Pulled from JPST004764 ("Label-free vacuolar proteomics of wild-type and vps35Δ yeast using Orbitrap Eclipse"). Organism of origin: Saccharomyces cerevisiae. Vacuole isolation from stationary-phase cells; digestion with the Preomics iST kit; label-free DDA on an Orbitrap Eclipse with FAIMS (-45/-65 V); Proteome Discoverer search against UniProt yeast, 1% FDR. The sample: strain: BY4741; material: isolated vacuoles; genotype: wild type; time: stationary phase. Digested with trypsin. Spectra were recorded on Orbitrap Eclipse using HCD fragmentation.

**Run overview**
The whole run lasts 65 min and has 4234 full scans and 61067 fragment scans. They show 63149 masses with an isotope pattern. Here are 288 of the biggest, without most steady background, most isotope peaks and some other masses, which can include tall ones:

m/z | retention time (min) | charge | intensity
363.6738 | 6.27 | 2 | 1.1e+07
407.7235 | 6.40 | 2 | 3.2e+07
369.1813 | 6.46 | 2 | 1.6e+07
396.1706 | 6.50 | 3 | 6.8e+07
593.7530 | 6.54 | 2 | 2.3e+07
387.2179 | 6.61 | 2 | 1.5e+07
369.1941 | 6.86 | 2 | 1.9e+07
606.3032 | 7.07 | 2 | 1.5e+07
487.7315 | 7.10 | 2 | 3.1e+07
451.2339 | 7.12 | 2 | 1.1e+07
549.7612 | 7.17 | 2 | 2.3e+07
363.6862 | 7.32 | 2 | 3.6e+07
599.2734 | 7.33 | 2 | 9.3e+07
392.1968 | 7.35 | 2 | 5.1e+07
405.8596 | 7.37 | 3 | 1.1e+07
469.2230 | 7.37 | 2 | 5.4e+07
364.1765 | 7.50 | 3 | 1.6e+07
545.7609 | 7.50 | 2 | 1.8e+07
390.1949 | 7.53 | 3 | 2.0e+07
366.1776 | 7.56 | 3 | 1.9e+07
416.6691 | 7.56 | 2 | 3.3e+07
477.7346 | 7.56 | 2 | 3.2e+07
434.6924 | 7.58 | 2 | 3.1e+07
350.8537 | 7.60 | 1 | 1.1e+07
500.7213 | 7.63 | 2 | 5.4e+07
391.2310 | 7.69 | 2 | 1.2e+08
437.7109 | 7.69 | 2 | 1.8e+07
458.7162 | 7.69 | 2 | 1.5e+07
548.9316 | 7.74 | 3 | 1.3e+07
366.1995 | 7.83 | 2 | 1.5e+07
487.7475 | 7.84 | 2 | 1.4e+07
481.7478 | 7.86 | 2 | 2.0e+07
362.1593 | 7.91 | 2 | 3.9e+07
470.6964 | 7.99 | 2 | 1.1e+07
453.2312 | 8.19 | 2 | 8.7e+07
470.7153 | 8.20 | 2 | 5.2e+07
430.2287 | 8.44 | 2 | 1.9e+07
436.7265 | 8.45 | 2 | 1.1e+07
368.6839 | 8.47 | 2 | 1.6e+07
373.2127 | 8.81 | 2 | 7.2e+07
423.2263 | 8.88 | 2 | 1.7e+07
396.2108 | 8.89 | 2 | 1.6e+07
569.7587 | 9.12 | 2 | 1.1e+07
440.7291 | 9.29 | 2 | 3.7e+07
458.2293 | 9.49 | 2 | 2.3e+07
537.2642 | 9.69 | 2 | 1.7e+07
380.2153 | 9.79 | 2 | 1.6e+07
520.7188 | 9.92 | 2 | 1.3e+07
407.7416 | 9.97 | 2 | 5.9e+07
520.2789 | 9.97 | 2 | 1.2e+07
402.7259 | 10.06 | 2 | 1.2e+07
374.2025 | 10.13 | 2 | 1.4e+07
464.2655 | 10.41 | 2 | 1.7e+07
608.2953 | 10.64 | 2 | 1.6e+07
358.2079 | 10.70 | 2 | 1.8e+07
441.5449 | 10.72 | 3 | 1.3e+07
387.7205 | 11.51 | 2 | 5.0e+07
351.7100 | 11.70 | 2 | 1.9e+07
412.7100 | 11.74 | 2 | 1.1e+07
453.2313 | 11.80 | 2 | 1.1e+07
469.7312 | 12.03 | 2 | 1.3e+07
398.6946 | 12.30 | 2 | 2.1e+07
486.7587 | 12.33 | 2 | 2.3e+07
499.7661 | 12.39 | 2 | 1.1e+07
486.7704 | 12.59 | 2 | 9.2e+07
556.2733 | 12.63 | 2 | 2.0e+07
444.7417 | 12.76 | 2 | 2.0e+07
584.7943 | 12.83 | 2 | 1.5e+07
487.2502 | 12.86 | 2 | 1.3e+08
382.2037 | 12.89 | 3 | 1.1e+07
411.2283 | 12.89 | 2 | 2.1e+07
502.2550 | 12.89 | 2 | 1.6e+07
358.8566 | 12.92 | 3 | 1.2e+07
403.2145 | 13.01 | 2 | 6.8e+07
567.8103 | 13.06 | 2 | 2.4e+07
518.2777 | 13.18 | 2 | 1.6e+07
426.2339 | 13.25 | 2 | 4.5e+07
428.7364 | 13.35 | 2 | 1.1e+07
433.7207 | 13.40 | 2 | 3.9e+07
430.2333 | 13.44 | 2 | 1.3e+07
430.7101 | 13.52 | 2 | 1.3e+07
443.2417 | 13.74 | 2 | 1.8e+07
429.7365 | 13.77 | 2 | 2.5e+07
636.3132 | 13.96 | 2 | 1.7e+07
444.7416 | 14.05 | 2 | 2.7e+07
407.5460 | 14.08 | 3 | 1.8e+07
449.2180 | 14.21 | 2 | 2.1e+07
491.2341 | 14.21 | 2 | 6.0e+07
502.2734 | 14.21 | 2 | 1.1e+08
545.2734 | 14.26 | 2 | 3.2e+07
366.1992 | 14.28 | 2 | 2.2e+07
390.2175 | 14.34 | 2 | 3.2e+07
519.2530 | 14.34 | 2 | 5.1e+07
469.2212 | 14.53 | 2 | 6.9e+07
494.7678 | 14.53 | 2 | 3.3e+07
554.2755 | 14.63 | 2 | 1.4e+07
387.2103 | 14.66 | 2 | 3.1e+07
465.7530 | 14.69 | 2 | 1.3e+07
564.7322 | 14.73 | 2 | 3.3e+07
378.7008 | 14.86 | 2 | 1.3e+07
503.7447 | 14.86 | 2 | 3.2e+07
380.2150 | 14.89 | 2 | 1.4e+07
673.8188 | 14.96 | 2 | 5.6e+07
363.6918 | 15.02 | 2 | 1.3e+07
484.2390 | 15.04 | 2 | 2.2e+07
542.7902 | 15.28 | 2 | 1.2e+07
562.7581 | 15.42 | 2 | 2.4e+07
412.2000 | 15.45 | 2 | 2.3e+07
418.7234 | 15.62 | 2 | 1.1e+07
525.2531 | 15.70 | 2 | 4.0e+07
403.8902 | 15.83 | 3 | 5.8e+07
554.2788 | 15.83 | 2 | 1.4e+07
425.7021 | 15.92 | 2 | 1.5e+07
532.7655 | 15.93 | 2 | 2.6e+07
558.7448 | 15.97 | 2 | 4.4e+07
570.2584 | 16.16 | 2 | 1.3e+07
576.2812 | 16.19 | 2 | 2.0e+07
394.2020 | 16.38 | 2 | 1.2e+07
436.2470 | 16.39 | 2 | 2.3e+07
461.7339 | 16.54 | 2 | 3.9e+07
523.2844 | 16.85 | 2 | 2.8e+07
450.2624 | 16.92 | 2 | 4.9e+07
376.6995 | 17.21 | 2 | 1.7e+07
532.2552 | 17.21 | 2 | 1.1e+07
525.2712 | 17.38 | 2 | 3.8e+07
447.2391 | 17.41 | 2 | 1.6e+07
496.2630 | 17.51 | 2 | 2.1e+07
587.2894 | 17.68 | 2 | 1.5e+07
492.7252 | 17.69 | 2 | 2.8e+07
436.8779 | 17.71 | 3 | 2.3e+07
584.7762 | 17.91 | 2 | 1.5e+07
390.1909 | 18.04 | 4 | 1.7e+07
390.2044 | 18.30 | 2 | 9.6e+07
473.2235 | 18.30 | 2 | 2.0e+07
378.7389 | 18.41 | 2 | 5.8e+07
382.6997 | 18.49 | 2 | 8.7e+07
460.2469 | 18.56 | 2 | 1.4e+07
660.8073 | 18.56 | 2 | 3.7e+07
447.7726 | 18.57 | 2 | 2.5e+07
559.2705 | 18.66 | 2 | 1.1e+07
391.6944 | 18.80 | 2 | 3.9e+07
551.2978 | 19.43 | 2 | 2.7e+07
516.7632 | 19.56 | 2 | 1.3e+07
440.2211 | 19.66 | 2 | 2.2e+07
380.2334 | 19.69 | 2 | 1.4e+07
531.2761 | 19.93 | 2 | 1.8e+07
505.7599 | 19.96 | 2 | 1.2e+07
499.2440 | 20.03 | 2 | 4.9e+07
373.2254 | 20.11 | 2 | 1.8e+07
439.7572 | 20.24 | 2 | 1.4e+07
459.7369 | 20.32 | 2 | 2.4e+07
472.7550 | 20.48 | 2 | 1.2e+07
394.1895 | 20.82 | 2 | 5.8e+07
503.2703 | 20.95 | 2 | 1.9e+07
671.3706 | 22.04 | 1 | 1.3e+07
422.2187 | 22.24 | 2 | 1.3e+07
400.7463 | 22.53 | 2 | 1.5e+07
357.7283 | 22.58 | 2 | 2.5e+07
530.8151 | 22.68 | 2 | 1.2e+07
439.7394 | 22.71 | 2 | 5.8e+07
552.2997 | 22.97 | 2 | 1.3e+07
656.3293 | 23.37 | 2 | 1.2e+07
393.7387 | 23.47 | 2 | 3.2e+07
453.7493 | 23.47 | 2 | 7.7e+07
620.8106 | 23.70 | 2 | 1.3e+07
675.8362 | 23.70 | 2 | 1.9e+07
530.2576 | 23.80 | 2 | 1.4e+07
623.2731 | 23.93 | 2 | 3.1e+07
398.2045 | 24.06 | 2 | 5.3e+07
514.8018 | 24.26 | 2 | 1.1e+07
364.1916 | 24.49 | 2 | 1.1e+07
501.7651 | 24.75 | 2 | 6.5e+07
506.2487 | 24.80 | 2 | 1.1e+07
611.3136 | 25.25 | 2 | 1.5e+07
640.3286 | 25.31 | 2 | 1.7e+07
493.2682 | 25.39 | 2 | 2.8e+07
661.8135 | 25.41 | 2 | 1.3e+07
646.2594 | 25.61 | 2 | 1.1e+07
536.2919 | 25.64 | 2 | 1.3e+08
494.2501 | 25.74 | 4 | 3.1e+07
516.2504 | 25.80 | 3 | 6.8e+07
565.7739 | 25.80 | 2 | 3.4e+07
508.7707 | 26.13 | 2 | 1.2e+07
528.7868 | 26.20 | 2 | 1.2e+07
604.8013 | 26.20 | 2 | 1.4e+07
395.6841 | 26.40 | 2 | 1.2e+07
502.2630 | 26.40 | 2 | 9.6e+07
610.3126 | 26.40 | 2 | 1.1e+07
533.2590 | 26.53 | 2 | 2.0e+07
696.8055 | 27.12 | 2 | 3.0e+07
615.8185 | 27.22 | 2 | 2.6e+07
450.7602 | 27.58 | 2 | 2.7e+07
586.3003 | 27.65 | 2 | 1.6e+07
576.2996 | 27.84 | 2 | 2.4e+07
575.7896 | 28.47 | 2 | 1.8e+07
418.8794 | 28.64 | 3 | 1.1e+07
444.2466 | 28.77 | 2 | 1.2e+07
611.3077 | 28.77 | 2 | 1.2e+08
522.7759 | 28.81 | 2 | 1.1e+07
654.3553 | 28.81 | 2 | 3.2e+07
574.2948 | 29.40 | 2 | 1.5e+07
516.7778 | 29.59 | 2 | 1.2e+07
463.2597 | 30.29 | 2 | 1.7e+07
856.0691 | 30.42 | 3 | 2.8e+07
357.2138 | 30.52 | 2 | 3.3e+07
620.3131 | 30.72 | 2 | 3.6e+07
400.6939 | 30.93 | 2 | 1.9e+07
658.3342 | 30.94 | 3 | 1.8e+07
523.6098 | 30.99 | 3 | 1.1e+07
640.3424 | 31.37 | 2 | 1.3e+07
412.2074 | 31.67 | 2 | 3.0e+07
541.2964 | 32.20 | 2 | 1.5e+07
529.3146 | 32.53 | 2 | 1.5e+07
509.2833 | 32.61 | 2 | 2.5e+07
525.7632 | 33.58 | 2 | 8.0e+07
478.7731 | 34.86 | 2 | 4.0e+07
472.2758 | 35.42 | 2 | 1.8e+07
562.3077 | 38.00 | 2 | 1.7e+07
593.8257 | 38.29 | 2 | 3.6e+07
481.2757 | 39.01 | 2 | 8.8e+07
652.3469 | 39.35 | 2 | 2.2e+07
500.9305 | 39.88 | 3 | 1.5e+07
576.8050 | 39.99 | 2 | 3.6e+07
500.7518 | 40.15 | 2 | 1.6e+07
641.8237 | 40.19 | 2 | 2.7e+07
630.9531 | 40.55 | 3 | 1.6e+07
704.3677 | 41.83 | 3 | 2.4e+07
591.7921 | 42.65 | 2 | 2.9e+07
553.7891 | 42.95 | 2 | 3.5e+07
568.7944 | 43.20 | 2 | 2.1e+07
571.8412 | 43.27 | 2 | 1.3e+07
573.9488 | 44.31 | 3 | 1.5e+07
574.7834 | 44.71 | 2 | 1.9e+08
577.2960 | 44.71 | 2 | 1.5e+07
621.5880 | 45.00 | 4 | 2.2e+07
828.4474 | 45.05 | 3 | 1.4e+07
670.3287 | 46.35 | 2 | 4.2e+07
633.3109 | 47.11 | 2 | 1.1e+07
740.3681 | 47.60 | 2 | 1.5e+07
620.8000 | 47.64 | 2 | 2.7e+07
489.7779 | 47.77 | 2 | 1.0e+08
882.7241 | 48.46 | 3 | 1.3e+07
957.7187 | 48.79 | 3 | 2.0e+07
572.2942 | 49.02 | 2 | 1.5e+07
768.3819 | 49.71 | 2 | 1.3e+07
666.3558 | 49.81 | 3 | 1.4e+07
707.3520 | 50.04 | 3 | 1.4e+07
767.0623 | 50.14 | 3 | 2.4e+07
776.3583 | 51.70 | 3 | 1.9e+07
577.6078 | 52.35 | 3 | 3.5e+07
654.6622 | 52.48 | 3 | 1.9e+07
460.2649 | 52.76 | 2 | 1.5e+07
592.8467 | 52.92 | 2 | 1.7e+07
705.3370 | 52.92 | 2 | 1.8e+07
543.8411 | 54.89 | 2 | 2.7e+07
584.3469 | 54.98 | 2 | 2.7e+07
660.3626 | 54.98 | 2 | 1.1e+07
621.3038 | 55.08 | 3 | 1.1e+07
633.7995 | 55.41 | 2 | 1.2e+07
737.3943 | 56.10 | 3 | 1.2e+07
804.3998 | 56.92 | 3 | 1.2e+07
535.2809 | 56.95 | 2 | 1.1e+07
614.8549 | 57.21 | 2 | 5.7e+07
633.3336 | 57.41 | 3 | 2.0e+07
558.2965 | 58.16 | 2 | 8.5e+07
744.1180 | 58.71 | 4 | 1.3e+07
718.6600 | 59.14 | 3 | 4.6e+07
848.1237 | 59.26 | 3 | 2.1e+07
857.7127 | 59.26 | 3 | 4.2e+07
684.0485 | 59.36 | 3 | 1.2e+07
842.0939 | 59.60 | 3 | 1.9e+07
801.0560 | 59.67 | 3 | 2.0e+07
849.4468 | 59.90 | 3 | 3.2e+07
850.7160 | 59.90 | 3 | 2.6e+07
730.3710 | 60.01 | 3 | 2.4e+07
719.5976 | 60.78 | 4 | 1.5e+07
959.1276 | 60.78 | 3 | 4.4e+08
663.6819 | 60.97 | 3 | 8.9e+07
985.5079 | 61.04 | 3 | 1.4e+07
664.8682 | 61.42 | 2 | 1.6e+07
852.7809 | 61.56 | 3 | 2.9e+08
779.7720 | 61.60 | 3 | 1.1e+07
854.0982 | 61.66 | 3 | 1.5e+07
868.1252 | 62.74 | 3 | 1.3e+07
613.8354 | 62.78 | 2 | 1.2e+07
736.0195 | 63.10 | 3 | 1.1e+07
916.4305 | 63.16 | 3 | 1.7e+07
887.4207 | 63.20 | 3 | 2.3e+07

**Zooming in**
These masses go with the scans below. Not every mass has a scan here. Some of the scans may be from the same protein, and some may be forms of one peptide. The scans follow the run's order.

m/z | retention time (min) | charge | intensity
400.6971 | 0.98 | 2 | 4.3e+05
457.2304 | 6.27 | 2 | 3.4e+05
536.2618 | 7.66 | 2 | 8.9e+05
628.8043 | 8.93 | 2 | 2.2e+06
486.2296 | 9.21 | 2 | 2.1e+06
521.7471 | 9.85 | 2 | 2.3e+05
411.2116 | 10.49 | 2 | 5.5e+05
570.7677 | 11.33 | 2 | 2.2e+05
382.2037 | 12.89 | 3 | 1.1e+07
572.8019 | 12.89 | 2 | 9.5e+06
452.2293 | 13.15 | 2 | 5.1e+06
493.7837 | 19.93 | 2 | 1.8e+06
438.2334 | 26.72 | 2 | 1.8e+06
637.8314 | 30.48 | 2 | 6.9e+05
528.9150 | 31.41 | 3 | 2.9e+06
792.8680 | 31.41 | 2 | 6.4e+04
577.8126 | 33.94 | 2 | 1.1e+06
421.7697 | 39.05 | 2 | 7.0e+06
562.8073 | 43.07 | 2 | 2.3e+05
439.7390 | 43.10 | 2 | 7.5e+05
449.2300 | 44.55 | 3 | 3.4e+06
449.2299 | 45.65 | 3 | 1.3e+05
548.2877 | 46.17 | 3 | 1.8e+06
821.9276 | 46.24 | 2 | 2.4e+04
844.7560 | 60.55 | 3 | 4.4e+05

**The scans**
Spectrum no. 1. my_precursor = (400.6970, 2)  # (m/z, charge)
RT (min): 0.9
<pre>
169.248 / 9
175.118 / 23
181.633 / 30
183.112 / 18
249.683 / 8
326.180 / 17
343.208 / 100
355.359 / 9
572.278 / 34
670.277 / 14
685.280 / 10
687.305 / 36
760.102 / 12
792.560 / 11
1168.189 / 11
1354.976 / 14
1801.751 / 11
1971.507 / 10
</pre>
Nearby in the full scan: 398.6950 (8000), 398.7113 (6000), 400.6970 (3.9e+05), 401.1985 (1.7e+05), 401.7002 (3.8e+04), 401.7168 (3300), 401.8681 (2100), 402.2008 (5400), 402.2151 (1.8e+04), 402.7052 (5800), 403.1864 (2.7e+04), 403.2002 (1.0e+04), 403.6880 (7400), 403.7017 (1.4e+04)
Best hit: LDNDPAR (prob. 0.99)
Protein: Uncharacterized vacuolar membrane protein YNL115C (YNL115C, P53925) (or a close relative)
Annotation:
175.118 → y1
326.180 → y3-NH3
343.208 → y3
572.278 → y5
670.277 → y6-NH3
687.305 → y6

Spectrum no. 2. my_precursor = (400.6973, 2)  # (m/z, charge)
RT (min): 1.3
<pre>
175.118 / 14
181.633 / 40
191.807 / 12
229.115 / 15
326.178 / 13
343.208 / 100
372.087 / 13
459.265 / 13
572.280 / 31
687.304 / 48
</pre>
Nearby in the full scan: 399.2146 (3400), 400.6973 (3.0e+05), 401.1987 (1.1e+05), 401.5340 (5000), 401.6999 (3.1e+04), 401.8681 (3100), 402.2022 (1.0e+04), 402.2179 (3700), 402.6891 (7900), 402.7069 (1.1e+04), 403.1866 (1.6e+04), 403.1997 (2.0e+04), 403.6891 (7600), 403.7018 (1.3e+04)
The same precursor as scan 1 and at about the same time. The peaks in common include scan 1's y1, y3, y5 and y6.
Best hit: LDNDPAR (prob. 0.98)
Protein: Uncharacterized vacuolar membrane protein YNL115C (YNL115C, P53925) (or a close relative)
Annotation:
175.118 → y1
229.115 → b2
326.178 → y3-NH3
343.208 → y3
572.280 → y5
687.304 → y6

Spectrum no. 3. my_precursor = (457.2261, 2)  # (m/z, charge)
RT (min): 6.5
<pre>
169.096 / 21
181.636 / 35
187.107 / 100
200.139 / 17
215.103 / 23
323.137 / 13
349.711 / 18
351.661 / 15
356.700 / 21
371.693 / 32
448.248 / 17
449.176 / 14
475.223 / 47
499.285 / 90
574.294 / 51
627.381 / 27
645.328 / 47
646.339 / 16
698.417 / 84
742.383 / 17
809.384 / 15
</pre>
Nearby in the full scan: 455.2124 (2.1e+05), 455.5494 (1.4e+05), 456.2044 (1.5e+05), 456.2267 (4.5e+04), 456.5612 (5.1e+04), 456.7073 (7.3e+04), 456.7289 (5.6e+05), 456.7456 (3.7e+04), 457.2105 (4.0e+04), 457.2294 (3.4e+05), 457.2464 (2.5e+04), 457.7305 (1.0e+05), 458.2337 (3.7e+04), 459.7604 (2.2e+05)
Best hit: NGPAVNEGR (prob. 0.99)
Protein: Uncharacterized vacuolar membrane protein YNL115C (YNL115C, P53925) (or a close relative)
Annotation:
323.137 → b4-NH3
371.693 → y7++
475.223 → y4
574.294 → y5
645.328 → y6
742.383 → y7

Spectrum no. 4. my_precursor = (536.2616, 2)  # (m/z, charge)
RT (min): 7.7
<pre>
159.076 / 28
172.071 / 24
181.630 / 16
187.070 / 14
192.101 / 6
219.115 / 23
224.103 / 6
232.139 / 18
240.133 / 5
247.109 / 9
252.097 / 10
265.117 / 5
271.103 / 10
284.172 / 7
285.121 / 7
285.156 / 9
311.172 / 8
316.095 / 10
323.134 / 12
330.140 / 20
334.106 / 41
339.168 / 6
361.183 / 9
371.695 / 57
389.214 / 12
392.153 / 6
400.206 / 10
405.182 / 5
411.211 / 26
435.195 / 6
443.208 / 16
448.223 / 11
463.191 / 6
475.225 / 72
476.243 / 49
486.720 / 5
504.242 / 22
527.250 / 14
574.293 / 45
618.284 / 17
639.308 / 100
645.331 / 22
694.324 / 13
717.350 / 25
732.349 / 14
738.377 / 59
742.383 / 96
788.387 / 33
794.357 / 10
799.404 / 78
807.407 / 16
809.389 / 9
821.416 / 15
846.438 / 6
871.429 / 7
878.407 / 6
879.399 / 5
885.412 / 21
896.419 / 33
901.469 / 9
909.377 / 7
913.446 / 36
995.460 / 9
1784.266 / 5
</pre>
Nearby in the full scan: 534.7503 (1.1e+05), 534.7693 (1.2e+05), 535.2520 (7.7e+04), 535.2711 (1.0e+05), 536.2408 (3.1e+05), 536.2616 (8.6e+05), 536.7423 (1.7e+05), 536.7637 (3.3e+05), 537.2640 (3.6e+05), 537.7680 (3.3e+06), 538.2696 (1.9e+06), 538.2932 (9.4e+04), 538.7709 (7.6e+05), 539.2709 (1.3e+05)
Relative to scan 3, this peptide measures about 158.07 Da heavier. Recurring here: that scan's y4, y5, y6, y7 and y7++.
Best hit: SANGPAVNEGR (prob. 0.99)
Protein: Uncharacterized vacuolar membrane protein YNL115C (YNL115C, P53925) (or a close relative)
Annotation:
159.076 → b2
172.071 → internal-NG
187.070 → internal-EG
232.139 → y2
285.156 → internal-AVN
330.140 → b4
361.183 → y3
371.695 → y7++
400.206 → y8++
448.223 → y9-H2O++
475.225 → y4
574.293 → y5
645.331 → y6
742.383 → y7
799.404 → y8
879.399 → b10-H2O
896.419 → y9-NH3
913.446 → y9

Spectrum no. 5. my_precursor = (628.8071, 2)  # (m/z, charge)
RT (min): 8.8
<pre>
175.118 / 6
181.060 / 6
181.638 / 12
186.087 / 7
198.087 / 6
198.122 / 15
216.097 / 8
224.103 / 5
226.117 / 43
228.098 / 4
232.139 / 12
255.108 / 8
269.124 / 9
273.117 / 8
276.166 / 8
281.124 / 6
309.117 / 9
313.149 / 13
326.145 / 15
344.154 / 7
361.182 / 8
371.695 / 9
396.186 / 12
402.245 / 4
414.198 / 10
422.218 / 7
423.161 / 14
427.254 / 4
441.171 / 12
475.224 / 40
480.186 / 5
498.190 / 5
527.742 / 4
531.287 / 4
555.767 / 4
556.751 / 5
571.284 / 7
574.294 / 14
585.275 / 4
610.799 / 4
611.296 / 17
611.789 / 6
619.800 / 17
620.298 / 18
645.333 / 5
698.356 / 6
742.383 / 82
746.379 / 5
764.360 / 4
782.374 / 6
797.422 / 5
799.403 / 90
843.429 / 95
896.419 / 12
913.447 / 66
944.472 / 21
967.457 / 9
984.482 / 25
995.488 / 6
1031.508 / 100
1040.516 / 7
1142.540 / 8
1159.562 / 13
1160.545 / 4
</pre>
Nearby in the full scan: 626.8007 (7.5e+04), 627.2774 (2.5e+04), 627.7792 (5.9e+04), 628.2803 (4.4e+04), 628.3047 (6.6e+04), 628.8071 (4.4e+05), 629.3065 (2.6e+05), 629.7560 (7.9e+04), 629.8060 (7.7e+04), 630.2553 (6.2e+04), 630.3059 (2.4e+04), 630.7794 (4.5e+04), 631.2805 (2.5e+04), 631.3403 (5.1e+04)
Against scan 4, this peptide measures about 185.09 Da heavier. The peaks in common include that scan's y3, y4, y5, y6, y7, y7++, y8 and y9.
Best hit: GAGSANGPAVNEGR (prob. 0.90)
Protein: Uncharacterized vacuolar membrane protein YNL115C (YNL115C, P53925) (or a close relative)
Annotation:
175.118 → y1
186.087 → b3
198.087 → internal-AGS-H2O
216.097 → internal-AGS
226.117 → internal-GPA
232.139 → y2
255.108 → b4-H2O
269.124 → internal-NGP
273.117 → b4
326.145 → b5-H2O
344.154 → b5
361.182 → y3
371.695 → y7++
414.198 → internal-AVNE
441.171 → b6-NH3
475.224 → y4
498.190 → b7-NH3
527.742 → y11-NH3++
555.767 → y12-H2O++
574.294 → y5
619.800 → precursor-H2O++
620.298 → precursor-H2O++ isotope
645.333 → y6
742.383 → y7
764.360 → b10-H2O
782.374 → b10
799.403 → y8
896.419 → b11
913.447 → y9
967.457 → y10-NH3
984.482 → y10

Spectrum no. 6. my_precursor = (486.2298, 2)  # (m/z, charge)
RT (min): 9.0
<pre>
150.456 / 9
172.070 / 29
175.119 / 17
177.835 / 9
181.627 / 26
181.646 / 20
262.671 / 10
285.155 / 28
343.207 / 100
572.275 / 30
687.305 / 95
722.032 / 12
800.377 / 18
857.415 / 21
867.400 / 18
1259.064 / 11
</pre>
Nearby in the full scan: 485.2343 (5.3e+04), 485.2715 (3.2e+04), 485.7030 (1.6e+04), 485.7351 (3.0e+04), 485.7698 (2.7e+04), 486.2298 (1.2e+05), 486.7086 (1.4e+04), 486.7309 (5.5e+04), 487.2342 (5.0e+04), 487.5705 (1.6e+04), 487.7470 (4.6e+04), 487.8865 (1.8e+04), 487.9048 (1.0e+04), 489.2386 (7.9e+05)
Against scan 2, the neutral mass is about 171.07 Da heavier. Shared peaks include scan 2's y1, y3, y5 and y6.
Best hit: NGLDNDPAR (prob. 0.99)
Protein: Uncharacterized vacuolar membrane protein YNL115C (YNL115C, P53925) (or a close relative)
Annotation:
172.070 → b2
175.119 → y1
285.155 → b3
343.207 → y3
572.275 → y5
687.305 → y6
800.377 → y7
857.415 → y8

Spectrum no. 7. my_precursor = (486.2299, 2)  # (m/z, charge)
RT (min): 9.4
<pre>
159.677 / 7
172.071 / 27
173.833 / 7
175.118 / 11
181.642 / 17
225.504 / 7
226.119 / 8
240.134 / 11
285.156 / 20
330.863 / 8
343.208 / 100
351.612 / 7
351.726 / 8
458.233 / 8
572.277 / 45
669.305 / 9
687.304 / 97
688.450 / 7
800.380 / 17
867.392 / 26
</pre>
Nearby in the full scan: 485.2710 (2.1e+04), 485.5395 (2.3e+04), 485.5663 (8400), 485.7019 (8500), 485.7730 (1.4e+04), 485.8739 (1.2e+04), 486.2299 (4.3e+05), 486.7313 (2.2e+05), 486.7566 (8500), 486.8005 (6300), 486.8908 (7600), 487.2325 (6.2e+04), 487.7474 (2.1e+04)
Same precursor as scan 6 and at about the same time. Shared peaks include scan 6's b2, b3, y1, y3, y5, y6 and y7.
Best hit: NGLDNDPAR (prob. 0.99)
Protein: Uncharacterized vacuolar membrane protein YNL115C (YNL115C, P53925) (or a close relative)
Annotation:
172.071 → b2
175.118 → y1
285.156 → b3
343.208 → y3
458.233 → y4
572.277 → y5
687.304 → y6
800.380 → y7

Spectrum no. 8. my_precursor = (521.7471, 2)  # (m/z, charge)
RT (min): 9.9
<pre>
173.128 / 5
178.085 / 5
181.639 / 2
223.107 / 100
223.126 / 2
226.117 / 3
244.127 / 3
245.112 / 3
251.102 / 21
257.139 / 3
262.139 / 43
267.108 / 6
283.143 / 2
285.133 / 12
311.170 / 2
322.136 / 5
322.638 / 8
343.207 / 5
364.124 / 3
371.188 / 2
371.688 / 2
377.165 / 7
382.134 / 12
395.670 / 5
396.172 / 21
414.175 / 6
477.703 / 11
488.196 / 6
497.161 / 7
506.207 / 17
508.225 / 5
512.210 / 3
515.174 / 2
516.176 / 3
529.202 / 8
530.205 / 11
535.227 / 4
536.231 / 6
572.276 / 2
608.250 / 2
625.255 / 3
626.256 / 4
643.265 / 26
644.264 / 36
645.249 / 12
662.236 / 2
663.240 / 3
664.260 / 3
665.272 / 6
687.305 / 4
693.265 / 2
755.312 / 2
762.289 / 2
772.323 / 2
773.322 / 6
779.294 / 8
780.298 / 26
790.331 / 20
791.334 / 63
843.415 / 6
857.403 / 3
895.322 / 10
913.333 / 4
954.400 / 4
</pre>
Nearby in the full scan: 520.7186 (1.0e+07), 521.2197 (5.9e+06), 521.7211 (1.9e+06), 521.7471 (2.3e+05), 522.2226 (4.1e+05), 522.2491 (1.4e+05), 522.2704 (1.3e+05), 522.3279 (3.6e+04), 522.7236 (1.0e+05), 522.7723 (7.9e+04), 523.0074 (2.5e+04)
Compared with scan 7, this peptide measures about 71.03 Da heavier. The peaks in common include scan 7's y3, y5 and y6.
Best hit: ANGLDNDPAR (prob. 0.90)
Protein: Uncharacterized vacuolar membrane protein YNL115C (YNL115C, P53925) (or a close relative)
Annotation:
343.207 → y3
572.276 → y5
687.305 → y6
857.403 → y8
Probably mixed in: SYFHEDDK (2+), giving b2 251.102, y2 262.139, y3 377.165, y4 506.207, b4 535.227, y5 643.265, y6 790.331

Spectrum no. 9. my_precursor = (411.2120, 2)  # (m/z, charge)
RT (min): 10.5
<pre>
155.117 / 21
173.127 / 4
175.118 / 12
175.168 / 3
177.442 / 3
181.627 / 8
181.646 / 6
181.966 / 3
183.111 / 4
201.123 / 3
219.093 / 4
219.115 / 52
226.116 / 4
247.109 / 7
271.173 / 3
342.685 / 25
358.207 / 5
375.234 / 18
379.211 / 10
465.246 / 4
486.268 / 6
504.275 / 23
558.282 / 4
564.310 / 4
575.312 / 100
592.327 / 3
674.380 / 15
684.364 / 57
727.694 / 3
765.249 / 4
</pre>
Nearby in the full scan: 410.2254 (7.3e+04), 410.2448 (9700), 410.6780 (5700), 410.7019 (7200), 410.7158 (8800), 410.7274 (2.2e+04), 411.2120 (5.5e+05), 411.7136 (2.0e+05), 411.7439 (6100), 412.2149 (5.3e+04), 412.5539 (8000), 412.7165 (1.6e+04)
Best hit: M[+15.9949]VAESLR (prob. 0.99)
Protein: Uncharacterized vacuolar membrane protein YNL115C (YNL115C, P53925) (or a close relative)
Annotation:
173.127 → internal-SL-CO
175.118 → y1
183.111 → b2-CH4SO
201.123 → internal-SL
219.115 → a2
247.109 → b2
271.173 → y2-NH3
358.207 → y3-NH3
375.234 → y3
379.211 → precursor-CH4SO++
486.268 → y4-H2O
504.275 → y4
558.282 → y5-NH3
575.312 → y5
674.380 → y6

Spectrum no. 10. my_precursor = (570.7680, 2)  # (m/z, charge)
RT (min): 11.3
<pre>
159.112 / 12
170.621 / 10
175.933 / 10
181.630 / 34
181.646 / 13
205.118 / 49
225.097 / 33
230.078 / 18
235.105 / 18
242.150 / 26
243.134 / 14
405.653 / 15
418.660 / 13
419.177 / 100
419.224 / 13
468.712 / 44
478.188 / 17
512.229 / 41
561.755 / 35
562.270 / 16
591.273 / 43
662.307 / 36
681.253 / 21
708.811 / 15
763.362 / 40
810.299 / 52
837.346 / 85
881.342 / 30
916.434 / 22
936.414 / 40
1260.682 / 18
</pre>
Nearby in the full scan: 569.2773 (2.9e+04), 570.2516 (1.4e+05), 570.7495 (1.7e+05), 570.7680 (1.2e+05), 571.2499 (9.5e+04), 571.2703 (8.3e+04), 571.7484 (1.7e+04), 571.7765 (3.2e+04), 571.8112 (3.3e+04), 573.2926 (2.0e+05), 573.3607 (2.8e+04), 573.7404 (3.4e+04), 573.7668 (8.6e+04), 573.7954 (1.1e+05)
Best hit: SHERPDDVSV (prob. 0.90)
Protein: Protein SUR7 (SUR7, P54003)
Annotation:
205.118 → y2
225.097 → b2
419.177 → b7++
468.712 → b8++
512.229 → b9++
561.755 → precursor-H2O++
837.346 → b7
916.434 → y8
936.414 → b8

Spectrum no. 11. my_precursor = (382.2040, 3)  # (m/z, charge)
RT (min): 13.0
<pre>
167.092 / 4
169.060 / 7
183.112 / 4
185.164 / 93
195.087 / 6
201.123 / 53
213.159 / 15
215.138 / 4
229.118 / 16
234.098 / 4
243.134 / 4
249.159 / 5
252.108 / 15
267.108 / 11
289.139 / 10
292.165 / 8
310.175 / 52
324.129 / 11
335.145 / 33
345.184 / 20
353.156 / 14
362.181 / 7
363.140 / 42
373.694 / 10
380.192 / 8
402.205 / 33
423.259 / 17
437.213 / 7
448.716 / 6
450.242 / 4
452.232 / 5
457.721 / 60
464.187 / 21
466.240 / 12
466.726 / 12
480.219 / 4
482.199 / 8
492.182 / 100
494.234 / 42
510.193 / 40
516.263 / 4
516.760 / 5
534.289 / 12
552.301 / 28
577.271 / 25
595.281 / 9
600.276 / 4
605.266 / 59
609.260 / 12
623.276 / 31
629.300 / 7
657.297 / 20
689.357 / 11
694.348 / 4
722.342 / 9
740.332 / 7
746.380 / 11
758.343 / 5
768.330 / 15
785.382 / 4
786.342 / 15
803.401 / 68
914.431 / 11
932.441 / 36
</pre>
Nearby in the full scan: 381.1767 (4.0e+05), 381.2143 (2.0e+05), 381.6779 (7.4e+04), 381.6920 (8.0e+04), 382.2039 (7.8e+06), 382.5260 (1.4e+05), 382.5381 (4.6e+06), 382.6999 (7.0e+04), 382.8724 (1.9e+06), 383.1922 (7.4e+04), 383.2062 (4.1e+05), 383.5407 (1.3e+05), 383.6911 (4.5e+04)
Best hit: IVEGGHEIYK (prob. 0.99)
Protein: Uncharacterized vacuolar membrane protein YNL115C (YNL115C, P53925) (or a close relative)
Annotation:
167.092 → internal-GH-CO
185.164 → a2
195.087 → internal-GH
201.123 → internal-VE-CO
213.159 → b2
215.138 → internal-EI-CO
229.118 → internal-VE
243.134 → internal-EI
252.108 → internal-GGH
267.108 → internal-HE
292.165 → y2-H2O
310.175 → y2
324.129 → internal-GHE
345.184 → y5++
362.181 → internal-HEI-H2O
373.694 → y6++
380.192 → internal-HEI
402.205 → y7++
423.259 → y3
437.213 → internal-GHEI
457.721 → y8-H2O++
466.726 → y8++
516.263 → y9++
516.760 → y9++ isotope
534.289 → y4-H2O
552.301 → y4
689.357 → y5
694.348 → a7
722.342 → b7
746.380 → y6
803.401 → y7
914.431 → y8-H2O
932.441 → y8

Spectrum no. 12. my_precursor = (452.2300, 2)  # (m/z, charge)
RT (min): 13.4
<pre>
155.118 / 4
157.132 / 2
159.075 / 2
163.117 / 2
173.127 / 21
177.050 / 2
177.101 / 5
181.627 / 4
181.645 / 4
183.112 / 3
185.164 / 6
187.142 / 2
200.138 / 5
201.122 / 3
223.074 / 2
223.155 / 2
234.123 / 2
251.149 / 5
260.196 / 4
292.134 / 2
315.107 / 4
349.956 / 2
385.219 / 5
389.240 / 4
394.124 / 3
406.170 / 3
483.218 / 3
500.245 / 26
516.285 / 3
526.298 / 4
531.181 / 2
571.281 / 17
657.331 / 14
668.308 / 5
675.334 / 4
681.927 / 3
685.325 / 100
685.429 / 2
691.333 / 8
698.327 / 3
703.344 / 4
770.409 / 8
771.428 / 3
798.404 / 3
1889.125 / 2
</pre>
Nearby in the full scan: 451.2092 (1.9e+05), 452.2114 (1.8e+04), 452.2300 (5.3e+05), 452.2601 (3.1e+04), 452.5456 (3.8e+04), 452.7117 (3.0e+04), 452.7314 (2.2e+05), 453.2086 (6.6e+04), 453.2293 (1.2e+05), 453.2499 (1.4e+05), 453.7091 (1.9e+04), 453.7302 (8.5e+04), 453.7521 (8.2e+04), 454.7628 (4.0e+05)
Best hit: RIDDANIS (prob. 0.98)
Protein: Uncharacterized vacuolar membrane protein YNL115C (YNL115C, P53925) (or a close relative)
Annotation:
201.122 → y2-H2O
385.219 → b3
483.218 → b4-NH3
500.245 → b4
571.281 → b5
657.331 → a6
685.325 → b6
770.409 → a7
798.404 → b7

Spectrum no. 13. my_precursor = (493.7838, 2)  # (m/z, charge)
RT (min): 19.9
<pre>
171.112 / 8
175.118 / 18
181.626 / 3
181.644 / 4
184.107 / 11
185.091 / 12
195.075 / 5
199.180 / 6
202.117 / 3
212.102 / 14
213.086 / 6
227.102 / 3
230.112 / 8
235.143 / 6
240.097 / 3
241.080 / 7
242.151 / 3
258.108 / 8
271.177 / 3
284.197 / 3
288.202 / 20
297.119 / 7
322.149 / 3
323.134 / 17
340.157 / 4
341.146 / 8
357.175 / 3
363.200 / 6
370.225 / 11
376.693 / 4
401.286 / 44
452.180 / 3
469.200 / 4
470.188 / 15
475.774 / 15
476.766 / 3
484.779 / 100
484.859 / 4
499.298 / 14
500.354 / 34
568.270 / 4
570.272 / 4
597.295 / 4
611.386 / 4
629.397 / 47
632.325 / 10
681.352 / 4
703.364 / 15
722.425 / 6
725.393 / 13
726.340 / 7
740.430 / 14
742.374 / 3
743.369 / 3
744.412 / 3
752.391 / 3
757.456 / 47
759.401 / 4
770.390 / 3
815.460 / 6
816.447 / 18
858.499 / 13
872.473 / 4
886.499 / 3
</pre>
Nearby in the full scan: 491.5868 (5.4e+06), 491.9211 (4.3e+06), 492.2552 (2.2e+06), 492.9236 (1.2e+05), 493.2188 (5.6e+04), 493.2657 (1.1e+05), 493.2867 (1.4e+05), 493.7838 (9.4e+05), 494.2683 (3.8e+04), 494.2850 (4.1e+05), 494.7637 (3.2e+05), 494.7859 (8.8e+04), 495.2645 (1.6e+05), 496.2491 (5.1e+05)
Best hit: QTQEVLLR (prob. 0.99)
Protein: Uncharacterized vacuolar membrane protein YNL115C (YNL115C, P53925) (or a close relative)
Annotation:
175.118 → y1
202.117 → a2
212.102 → b2-H2O
213.086 → b2-NH3
230.112 → b2
240.097 → internal-QE-H2O
258.108 → internal-QE
271.177 → y2-NH3
288.202 → y2
340.157 → b3-H2O
341.146 → b3-NH3
357.175 → internal-QEV
370.225 → y6-H2O++
401.286 → y3
469.200 → b4-H2O
470.188 → b4-NH3
484.779 → precursor-H2O++
500.354 → y4
568.270 → b5-H2O
611.386 → y5-H2O
629.397 → y5
681.352 → b6-H2O
740.430 → y6-NH3
757.456 → y6
858.499 → y7

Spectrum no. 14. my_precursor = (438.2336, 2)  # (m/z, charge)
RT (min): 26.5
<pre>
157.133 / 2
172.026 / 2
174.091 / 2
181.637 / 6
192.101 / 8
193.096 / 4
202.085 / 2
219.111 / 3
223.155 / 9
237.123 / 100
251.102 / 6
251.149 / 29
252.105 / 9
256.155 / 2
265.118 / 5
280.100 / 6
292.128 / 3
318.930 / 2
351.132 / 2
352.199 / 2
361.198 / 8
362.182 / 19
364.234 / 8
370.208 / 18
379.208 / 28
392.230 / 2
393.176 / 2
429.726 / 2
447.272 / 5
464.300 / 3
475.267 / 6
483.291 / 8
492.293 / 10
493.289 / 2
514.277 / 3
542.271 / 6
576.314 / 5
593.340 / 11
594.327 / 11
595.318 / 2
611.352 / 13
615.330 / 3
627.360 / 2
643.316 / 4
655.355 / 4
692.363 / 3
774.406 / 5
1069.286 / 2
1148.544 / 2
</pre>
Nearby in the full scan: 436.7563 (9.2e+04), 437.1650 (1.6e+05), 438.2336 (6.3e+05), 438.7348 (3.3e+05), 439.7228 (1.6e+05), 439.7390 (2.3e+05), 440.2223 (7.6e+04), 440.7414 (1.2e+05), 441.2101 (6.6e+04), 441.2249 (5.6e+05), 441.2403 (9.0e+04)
Best hit: TYQLHIT (prob. 0.99)
Protein: Uncharacterized vacuolar membrane protein YNL115C (YNL115C, P53925) (or a close relative)
Annotation:
223.155 → internal-LH-CO
237.123 → a2
251.149 → internal-LH
265.118 → b2
292.128 → internal-YQ
352.199 → y3-H2O
364.234 → internal-LHI
370.208 → y3
379.208 → internal-QLH
393.176 → b3
483.291 → y4
492.293 → internal-QLHI
542.271 → internal-YQLH
593.340 → y5-H2O
594.327 → y5-NH3
611.352 → y5
643.316 → b5
774.406 → y6

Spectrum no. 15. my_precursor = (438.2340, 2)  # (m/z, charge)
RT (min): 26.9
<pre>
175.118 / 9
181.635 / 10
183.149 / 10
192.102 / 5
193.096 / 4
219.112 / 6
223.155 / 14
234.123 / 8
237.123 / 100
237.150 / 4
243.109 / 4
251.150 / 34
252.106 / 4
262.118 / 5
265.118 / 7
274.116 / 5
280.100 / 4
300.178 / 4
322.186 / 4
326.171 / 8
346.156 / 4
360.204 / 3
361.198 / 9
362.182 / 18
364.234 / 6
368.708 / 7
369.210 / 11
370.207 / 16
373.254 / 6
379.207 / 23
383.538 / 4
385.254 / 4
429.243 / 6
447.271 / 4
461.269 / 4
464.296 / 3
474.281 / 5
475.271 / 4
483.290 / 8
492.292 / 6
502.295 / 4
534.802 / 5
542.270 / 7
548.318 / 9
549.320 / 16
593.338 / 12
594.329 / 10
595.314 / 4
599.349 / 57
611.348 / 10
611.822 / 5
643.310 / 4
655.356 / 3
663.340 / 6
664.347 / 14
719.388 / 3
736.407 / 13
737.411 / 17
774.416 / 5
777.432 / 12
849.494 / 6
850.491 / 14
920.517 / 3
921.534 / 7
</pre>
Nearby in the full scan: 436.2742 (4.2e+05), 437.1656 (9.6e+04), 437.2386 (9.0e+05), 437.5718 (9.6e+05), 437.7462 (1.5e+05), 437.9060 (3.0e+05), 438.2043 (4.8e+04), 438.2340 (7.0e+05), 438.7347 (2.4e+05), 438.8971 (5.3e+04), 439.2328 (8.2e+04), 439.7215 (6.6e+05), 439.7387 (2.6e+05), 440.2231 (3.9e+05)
Same precursor as scan 14 and at about the same time. The peaks in common include scan 14's b2, y3, y4, y5 and y6.
Best hit: TYQLHIT (prob. 0.90)
Protein: Uncharacterized vacuolar membrane protein YNL115C (YNL115C, P53925) (or a close relative)
Annotation:
237.123 → a2
265.118 → b2
364.234 → internal-LHI
370.207 → y3
379.207 → internal-QLH
483.290 → y4
492.292 → internal-QLHI
542.270 → internal-YQLH
593.338 → y5-H2O
611.348 → y5
774.416 → y6

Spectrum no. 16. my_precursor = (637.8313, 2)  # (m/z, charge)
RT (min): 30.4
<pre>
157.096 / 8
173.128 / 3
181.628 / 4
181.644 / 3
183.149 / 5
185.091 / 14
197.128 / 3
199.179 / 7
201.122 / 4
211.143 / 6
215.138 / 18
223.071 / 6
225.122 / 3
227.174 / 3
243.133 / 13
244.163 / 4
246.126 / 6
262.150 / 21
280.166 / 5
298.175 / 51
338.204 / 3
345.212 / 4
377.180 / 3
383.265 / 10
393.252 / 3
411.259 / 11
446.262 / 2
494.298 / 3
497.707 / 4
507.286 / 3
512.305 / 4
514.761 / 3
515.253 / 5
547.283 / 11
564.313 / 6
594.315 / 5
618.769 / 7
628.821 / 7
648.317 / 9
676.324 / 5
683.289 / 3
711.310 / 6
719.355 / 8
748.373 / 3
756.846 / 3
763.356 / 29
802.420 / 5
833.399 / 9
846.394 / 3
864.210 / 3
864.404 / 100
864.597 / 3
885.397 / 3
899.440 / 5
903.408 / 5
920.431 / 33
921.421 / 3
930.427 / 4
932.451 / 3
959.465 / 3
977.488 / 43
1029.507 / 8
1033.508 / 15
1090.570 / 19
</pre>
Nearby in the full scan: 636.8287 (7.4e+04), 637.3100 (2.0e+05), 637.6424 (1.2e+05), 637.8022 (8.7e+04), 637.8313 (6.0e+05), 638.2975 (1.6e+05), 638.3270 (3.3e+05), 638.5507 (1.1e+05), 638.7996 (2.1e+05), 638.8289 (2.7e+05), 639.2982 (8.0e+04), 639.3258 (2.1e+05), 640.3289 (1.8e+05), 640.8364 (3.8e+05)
Best hit: SPLITSEGLDSR (prob. 0.99)
Protein: Membrane-bound O-acyltransferase GUP1 (GUP1, P53154)
Annotation:
157.096 → a2
183.149 → internal-PL-CO
185.091 → b2
197.128 → internal-IT-H2O
199.179 → internal-LI-CO
211.143 → internal-PL
215.138 → internal-IT
227.174 → internal-LI
262.150 → y2
280.166 → b3-H2O
298.175 → b3
377.180 → y3
383.265 → a4
393.252 → b4-H2O
411.259 → b4
494.298 → b5-H2O
512.305 → b5
547.283 → y5
594.315 → y11++
628.821 → precursor-H2O++
676.324 → y6
763.356 → y7
846.394 → y8-H2O
864.404 → y8
977.488 → y9
1090.570 → y10

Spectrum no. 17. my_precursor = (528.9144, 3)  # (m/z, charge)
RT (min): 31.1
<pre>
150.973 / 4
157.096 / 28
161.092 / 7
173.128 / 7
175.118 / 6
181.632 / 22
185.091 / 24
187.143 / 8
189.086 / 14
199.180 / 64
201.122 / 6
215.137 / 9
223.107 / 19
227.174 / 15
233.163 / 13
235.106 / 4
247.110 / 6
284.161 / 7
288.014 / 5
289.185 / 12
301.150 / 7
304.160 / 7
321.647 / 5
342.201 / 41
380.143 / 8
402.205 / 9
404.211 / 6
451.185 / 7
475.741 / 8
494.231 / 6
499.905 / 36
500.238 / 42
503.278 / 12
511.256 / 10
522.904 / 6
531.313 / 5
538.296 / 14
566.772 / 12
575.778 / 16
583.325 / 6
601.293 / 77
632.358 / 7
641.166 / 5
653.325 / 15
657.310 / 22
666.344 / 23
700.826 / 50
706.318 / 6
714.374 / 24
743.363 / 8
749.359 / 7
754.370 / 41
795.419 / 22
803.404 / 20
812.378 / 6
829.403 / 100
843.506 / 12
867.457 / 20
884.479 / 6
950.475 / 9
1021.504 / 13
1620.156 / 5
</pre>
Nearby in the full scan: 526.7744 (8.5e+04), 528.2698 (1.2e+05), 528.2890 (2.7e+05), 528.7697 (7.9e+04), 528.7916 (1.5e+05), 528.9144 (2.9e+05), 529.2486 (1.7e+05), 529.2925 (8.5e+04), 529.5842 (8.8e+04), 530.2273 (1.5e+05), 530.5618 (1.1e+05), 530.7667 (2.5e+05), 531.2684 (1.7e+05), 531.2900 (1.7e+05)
Best hit: SPSYEAFHYVDAAK (prob. 0.99)
Protein: Uncharacterized vacuolar membrane protein YNL115C (YNL115C, P53925) (or a close relative)
Annotation:
157.096 → a2
185.091 → b2
201.122 → y2-NH3
289.185 → y3
380.143 → internal-SYE
402.205 → y7++
404.211 → y4
475.741 → y8++
499.905 → y13+++
500.238 → y13+++ isotope
503.278 → y5
511.256 → y9++
522.904 → precursor-H2O+++
566.772 → y10-H2O++
575.778 → y10++
657.310 → y11++
666.344 → y6
700.826 → y12++
749.359 → y13++
803.404 → y7
950.475 → y8
1021.504 → y9

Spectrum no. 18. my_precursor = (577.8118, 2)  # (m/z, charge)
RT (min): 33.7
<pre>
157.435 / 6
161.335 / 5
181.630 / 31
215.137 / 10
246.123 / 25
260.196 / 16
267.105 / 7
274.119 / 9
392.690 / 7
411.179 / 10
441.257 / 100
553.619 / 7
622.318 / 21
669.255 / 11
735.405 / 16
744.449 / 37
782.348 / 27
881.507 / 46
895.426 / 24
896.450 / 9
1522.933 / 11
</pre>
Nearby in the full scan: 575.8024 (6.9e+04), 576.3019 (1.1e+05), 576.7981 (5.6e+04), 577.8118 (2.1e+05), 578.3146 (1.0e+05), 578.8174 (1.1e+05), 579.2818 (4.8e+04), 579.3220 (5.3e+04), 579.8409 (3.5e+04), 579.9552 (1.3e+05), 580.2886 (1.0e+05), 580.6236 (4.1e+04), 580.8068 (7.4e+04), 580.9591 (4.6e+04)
Best hit: SWHEELLLK (prob. 0.99)
Protein: Uncharacterized vacuolar membrane protein YNL115C (YNL115C, P53925) (or a close relative)
Annotation:
246.123 → a2
260.196 → y2
274.119 → b2
411.179 → b3
441.257 → y7++
669.255 → b5
744.449 → y6
782.348 → b6
881.507 → y7
895.426 → b7

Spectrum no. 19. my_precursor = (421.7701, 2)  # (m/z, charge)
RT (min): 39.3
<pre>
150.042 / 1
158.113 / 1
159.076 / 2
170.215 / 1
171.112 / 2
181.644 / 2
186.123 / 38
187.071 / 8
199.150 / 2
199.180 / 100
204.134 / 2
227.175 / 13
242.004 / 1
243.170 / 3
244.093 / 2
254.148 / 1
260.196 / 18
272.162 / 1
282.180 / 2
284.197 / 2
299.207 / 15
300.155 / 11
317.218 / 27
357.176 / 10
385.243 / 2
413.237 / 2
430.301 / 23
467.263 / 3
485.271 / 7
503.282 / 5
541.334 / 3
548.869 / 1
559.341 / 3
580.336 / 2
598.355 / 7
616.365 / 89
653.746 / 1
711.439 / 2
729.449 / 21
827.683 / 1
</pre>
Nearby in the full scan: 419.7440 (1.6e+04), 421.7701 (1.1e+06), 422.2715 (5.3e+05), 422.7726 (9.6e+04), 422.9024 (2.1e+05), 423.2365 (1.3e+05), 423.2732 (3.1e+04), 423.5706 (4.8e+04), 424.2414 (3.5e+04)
Best hit: LIGELGKL (prob. 0.99)
Protein: Uncharacterized vacuolar membrane protein YNL115C (YNL115C, P53925) (or a close relative)
Annotation:
159.076 → internal-GE-CO
171.112 → internal-IG
186.123 → internal-GK
187.071 → internal-GE
199.180 → a2
227.175 → b2
243.170 → y2-NH3
260.196 → y2
284.197 → b3
299.207 → y3-H2O
300.155 → internal-IGE
317.218 → y3
357.176 → internal-GELG
385.243 → a4
413.237 → b4
430.301 → y4
541.334 → y5-H2O
559.341 → y5
598.355 → y6-H2O
616.365 → y6
711.439 → b7
729.449 → y7

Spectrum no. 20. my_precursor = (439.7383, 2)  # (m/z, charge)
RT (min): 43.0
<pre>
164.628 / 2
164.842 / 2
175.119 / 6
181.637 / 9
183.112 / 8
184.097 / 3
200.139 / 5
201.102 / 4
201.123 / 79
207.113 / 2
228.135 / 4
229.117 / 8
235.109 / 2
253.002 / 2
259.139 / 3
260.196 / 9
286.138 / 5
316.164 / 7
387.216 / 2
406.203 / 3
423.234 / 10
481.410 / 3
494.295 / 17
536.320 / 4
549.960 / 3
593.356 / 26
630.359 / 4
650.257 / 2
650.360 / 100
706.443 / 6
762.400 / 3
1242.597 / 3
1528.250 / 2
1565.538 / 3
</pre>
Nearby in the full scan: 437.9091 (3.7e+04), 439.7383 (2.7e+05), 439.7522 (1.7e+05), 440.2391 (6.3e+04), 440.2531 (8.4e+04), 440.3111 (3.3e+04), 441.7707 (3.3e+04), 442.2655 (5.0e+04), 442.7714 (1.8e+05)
Best hit: DLGGLFTR (prob. 0.98)
Protein: Uncharacterized vacuolar membrane protein YNL115C (YNL115C, P53925) (or a close relative)
Annotation:
175.119 → y1
201.123 → a2
228.135 → internal-LGG
229.117 → b2
259.139 → y2-NH3
286.138 → b3
406.203 → y3-NH3
423.234 → y3
536.320 → y4
650.360 → y6

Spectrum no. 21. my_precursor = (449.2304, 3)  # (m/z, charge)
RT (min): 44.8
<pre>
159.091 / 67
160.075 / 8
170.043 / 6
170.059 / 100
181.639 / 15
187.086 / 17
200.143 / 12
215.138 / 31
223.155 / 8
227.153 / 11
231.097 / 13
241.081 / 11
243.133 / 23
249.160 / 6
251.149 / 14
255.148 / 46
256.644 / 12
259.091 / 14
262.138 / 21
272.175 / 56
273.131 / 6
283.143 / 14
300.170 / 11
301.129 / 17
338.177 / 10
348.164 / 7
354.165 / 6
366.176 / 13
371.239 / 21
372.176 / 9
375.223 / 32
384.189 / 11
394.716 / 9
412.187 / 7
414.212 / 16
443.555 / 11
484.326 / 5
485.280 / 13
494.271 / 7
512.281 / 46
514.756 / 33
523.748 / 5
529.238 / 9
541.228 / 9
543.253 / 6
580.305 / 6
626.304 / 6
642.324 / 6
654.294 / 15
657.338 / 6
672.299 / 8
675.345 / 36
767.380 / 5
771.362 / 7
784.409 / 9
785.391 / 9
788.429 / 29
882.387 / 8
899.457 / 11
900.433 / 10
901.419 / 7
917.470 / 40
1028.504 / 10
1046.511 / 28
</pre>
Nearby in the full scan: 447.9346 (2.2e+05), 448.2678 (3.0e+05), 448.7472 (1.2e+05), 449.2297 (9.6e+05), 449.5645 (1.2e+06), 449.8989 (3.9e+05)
Best hit: WIEELYHLDK (prob. 0.99)
Protein: Uncharacterized vacuolar membrane protein YNL115C (YNL115C, P53925) (or a close relative)
Annotation:
159.091 → imm(W)
215.138 → internal-IE-CO
223.155 → internal-HL-CO
231.097 → internal-EE-CO
241.081 → internal-EE-H2O
243.133 → internal-IE
251.149 → internal-HL
256.644 → y4++
259.091 → internal-EE
262.138 → y2
272.175 → a2
300.170 → b2
301.129 → internal-YH
338.177 → y5++
354.165 → internal-IEE-H2O
366.176 → internal-HLD
372.176 → internal-IEE
375.223 → y3
394.716 → y6++
414.212 → internal-LYH
443.555 → precursor-NH3+++
494.271 → y4-H2O
512.281 → y4
514.756 → y8-H2O++
529.238 → internal-YHLD
543.253 → internal-ELYH
580.305 → y9++
657.338 → y5-H2O
675.345 → y5
788.429 → y6
899.457 → y7-H2O
917.470 → y7
1028.504 → y8-H2O
1046.511 → y8

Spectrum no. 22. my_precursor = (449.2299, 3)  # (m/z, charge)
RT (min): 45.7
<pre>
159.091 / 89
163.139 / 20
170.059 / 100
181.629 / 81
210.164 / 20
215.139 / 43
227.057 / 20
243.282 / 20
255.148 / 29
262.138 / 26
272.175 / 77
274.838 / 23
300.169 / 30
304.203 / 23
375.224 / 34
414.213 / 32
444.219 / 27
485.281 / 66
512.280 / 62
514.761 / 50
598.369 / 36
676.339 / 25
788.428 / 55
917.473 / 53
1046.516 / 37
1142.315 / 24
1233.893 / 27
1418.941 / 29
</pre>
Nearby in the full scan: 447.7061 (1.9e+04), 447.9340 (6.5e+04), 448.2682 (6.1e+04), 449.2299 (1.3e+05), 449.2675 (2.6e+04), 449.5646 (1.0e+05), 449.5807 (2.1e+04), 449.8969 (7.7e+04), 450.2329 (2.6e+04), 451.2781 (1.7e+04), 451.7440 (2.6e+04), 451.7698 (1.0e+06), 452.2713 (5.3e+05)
The same precursor as scan 21. The peaks in common include that scan's b2, y2, y3, y4, y6, y7 and y8.
Best hit: WIEELYHLDK (prob. 0.99)
Protein: Uncharacterized vacuolar membrane protein YNL115C (YNL115C, P53925) (or a close relative)
Annotation:
159.091 → imm(W)
262.138 → y2
272.175 → a2
300.169 → b2
375.224 → y3
414.213 → internal-LYH
512.280 → y4
514.761 → y8-H2O++
788.428 → y6
917.473 → y7
1046.516 → y8

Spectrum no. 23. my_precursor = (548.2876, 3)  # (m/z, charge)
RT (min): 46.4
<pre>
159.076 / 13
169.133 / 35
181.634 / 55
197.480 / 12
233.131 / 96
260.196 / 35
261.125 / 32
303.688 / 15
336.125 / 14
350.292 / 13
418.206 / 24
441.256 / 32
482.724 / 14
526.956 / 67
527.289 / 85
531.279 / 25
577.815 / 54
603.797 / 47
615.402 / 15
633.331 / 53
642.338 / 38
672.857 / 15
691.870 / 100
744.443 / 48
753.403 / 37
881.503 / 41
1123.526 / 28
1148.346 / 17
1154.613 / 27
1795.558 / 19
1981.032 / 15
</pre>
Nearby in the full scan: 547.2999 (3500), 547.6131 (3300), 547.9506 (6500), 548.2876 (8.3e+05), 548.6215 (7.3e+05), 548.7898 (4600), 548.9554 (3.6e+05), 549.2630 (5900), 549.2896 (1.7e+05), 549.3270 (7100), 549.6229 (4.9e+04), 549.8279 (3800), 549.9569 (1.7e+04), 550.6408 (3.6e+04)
Relative to scan 18, the neutral mass is about 488.23 Da heavier. Recurring here: scan 18's y2, y6, y7 and y7++.
Best hit: M[+15.9949]LVESWHEELLLK (prob. 0.99)
Protein: Uncharacterized vacuolar membrane protein YNL115C (YNL115C, P53925) (or a close relative)
Annotation:
233.131 → a2
260.196 → y2
261.125 → b2
441.256 → y7++
526.956 → precursor-CH4SO+++
527.289 → precursor-CH4SO+++ isotope
577.815 → y9++
615.402 → y5
633.331 → y10-H2O++
642.338 → y10++
691.870 → y11++
744.443 → y6
881.503 → y7
1154.613 → y9

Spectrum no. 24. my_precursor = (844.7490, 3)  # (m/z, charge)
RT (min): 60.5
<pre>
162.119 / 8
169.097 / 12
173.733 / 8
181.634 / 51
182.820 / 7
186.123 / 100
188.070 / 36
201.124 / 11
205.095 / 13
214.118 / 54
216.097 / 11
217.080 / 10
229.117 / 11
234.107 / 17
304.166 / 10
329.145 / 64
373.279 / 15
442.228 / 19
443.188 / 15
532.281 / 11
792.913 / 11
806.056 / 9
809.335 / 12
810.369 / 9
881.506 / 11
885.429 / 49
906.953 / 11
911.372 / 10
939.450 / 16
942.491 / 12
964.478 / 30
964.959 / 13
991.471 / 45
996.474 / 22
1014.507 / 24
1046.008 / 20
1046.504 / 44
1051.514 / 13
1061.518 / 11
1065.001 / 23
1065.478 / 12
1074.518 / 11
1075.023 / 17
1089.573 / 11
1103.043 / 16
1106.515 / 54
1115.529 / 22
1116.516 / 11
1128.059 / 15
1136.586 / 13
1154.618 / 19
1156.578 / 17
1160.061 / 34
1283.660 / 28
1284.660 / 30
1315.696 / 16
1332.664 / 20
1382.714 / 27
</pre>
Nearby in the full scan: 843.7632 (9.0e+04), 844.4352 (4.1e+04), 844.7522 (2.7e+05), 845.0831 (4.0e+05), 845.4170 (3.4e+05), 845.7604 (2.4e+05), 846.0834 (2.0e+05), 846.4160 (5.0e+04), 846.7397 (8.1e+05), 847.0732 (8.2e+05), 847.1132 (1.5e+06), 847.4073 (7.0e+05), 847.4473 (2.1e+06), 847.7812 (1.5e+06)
Best hit: NVDIVDSM[+15.9949]M[+15.9949]LVESWHEELLLK (prob. 0.90)
Protein: Uncharacterized vacuolar membrane protein YNL115C (YNL115C, P53925) (or a close relative)
Annotation:
186.123 → a2
214.118 → b2
329.145 → b3
373.279 → y3
442.228 → b4
881.506 → y7
964.478 → y16-CH4SO++
996.474 → y16++
1046.008 → y17++
1046.504 → y17++ isotope
1128.059 → y19-CH4SO++
1154.618 → y9
1160.061 → y19++
1283.660 → y10
1284.660 → y10 isotope

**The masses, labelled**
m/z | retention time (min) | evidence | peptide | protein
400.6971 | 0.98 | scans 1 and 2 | LDNDPAR | YNL115C (or a close relative)
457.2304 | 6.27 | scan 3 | NGPAVNEGR | YNL115C (or a close relative)
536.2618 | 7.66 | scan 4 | SANGPAVNEGR | YNL115C (or a close relative)
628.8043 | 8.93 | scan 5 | GAGSANGPAVNEGR | YNL115C (or a close relative)
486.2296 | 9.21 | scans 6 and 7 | NGLDNDPAR | YNL115C (or a close relative)
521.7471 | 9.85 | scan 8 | ANGLDNDPAR | YNL115C (or a close relative)
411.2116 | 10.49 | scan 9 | M[+15.9949]VAESLR | YNL115C (or a close relative)
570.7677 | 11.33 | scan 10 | SHERPDDVSV | SUR7
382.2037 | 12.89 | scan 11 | IVEGGHEIYK | YNL115C (or a close relative)
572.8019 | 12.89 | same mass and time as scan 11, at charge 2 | IVEGGHEIYK | YNL115C (or a close relative)
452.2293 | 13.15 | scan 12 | RIDDANIS | YNL115C (or a close relative)
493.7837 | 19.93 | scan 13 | QTQEVLLR | YNL115C (or a close relative)
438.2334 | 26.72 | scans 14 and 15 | TYQLHIT | YNL115C (or a close relative)
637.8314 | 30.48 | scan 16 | SPLITSEGLDSR | GUP1
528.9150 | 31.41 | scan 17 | SPSYEAFHYVDAAK | YNL115C (or a close relative)
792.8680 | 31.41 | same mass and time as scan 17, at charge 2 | SPSYEAFHYVDAAK | YNL115C (or a close relative)
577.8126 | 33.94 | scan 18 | SWHEELLLK | YNL115C (or a close relative)
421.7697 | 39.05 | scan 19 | LIGELGKL | YNL115C (or a close relative)
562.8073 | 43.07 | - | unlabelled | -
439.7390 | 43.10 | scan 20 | DLGGLFTR | YNL115C (or a close relative)
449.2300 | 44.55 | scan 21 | WIEELYHLDK | YNL115C (or a close relative)
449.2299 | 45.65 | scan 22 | WIEELYHLDK | YNL115C (or a close relative)
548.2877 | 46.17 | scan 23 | M[+15.9949]LVESWHEELLLK | YNL115C (or a close relative)
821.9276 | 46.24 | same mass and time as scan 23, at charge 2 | M[+15.9949]LVESWHEELLLK | YNL115C (or a close relative)
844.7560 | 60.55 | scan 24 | NVDIVDSM[+15.9949]M[+15.9949]LVESWHEELLLK | YNL115C (or a close relative)

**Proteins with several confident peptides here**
- Scans 1, 2, 3, 4, 5, 6, 7, 8, 9, 11, 12, 13, 14, 15, 17, 18, 19, 20, 21, 22, 23 and 24: 18 peptides of Uncharacterized vacuolar membrane protein YNL115C (YNL115C, P53925). These scans cover residues 3-12, 39-52, 215-222, 307-327, 366-375, 401-407, 426-433, 439-459, 610-619 and 626-641 of its 644 residues. Each could also come from a close relative.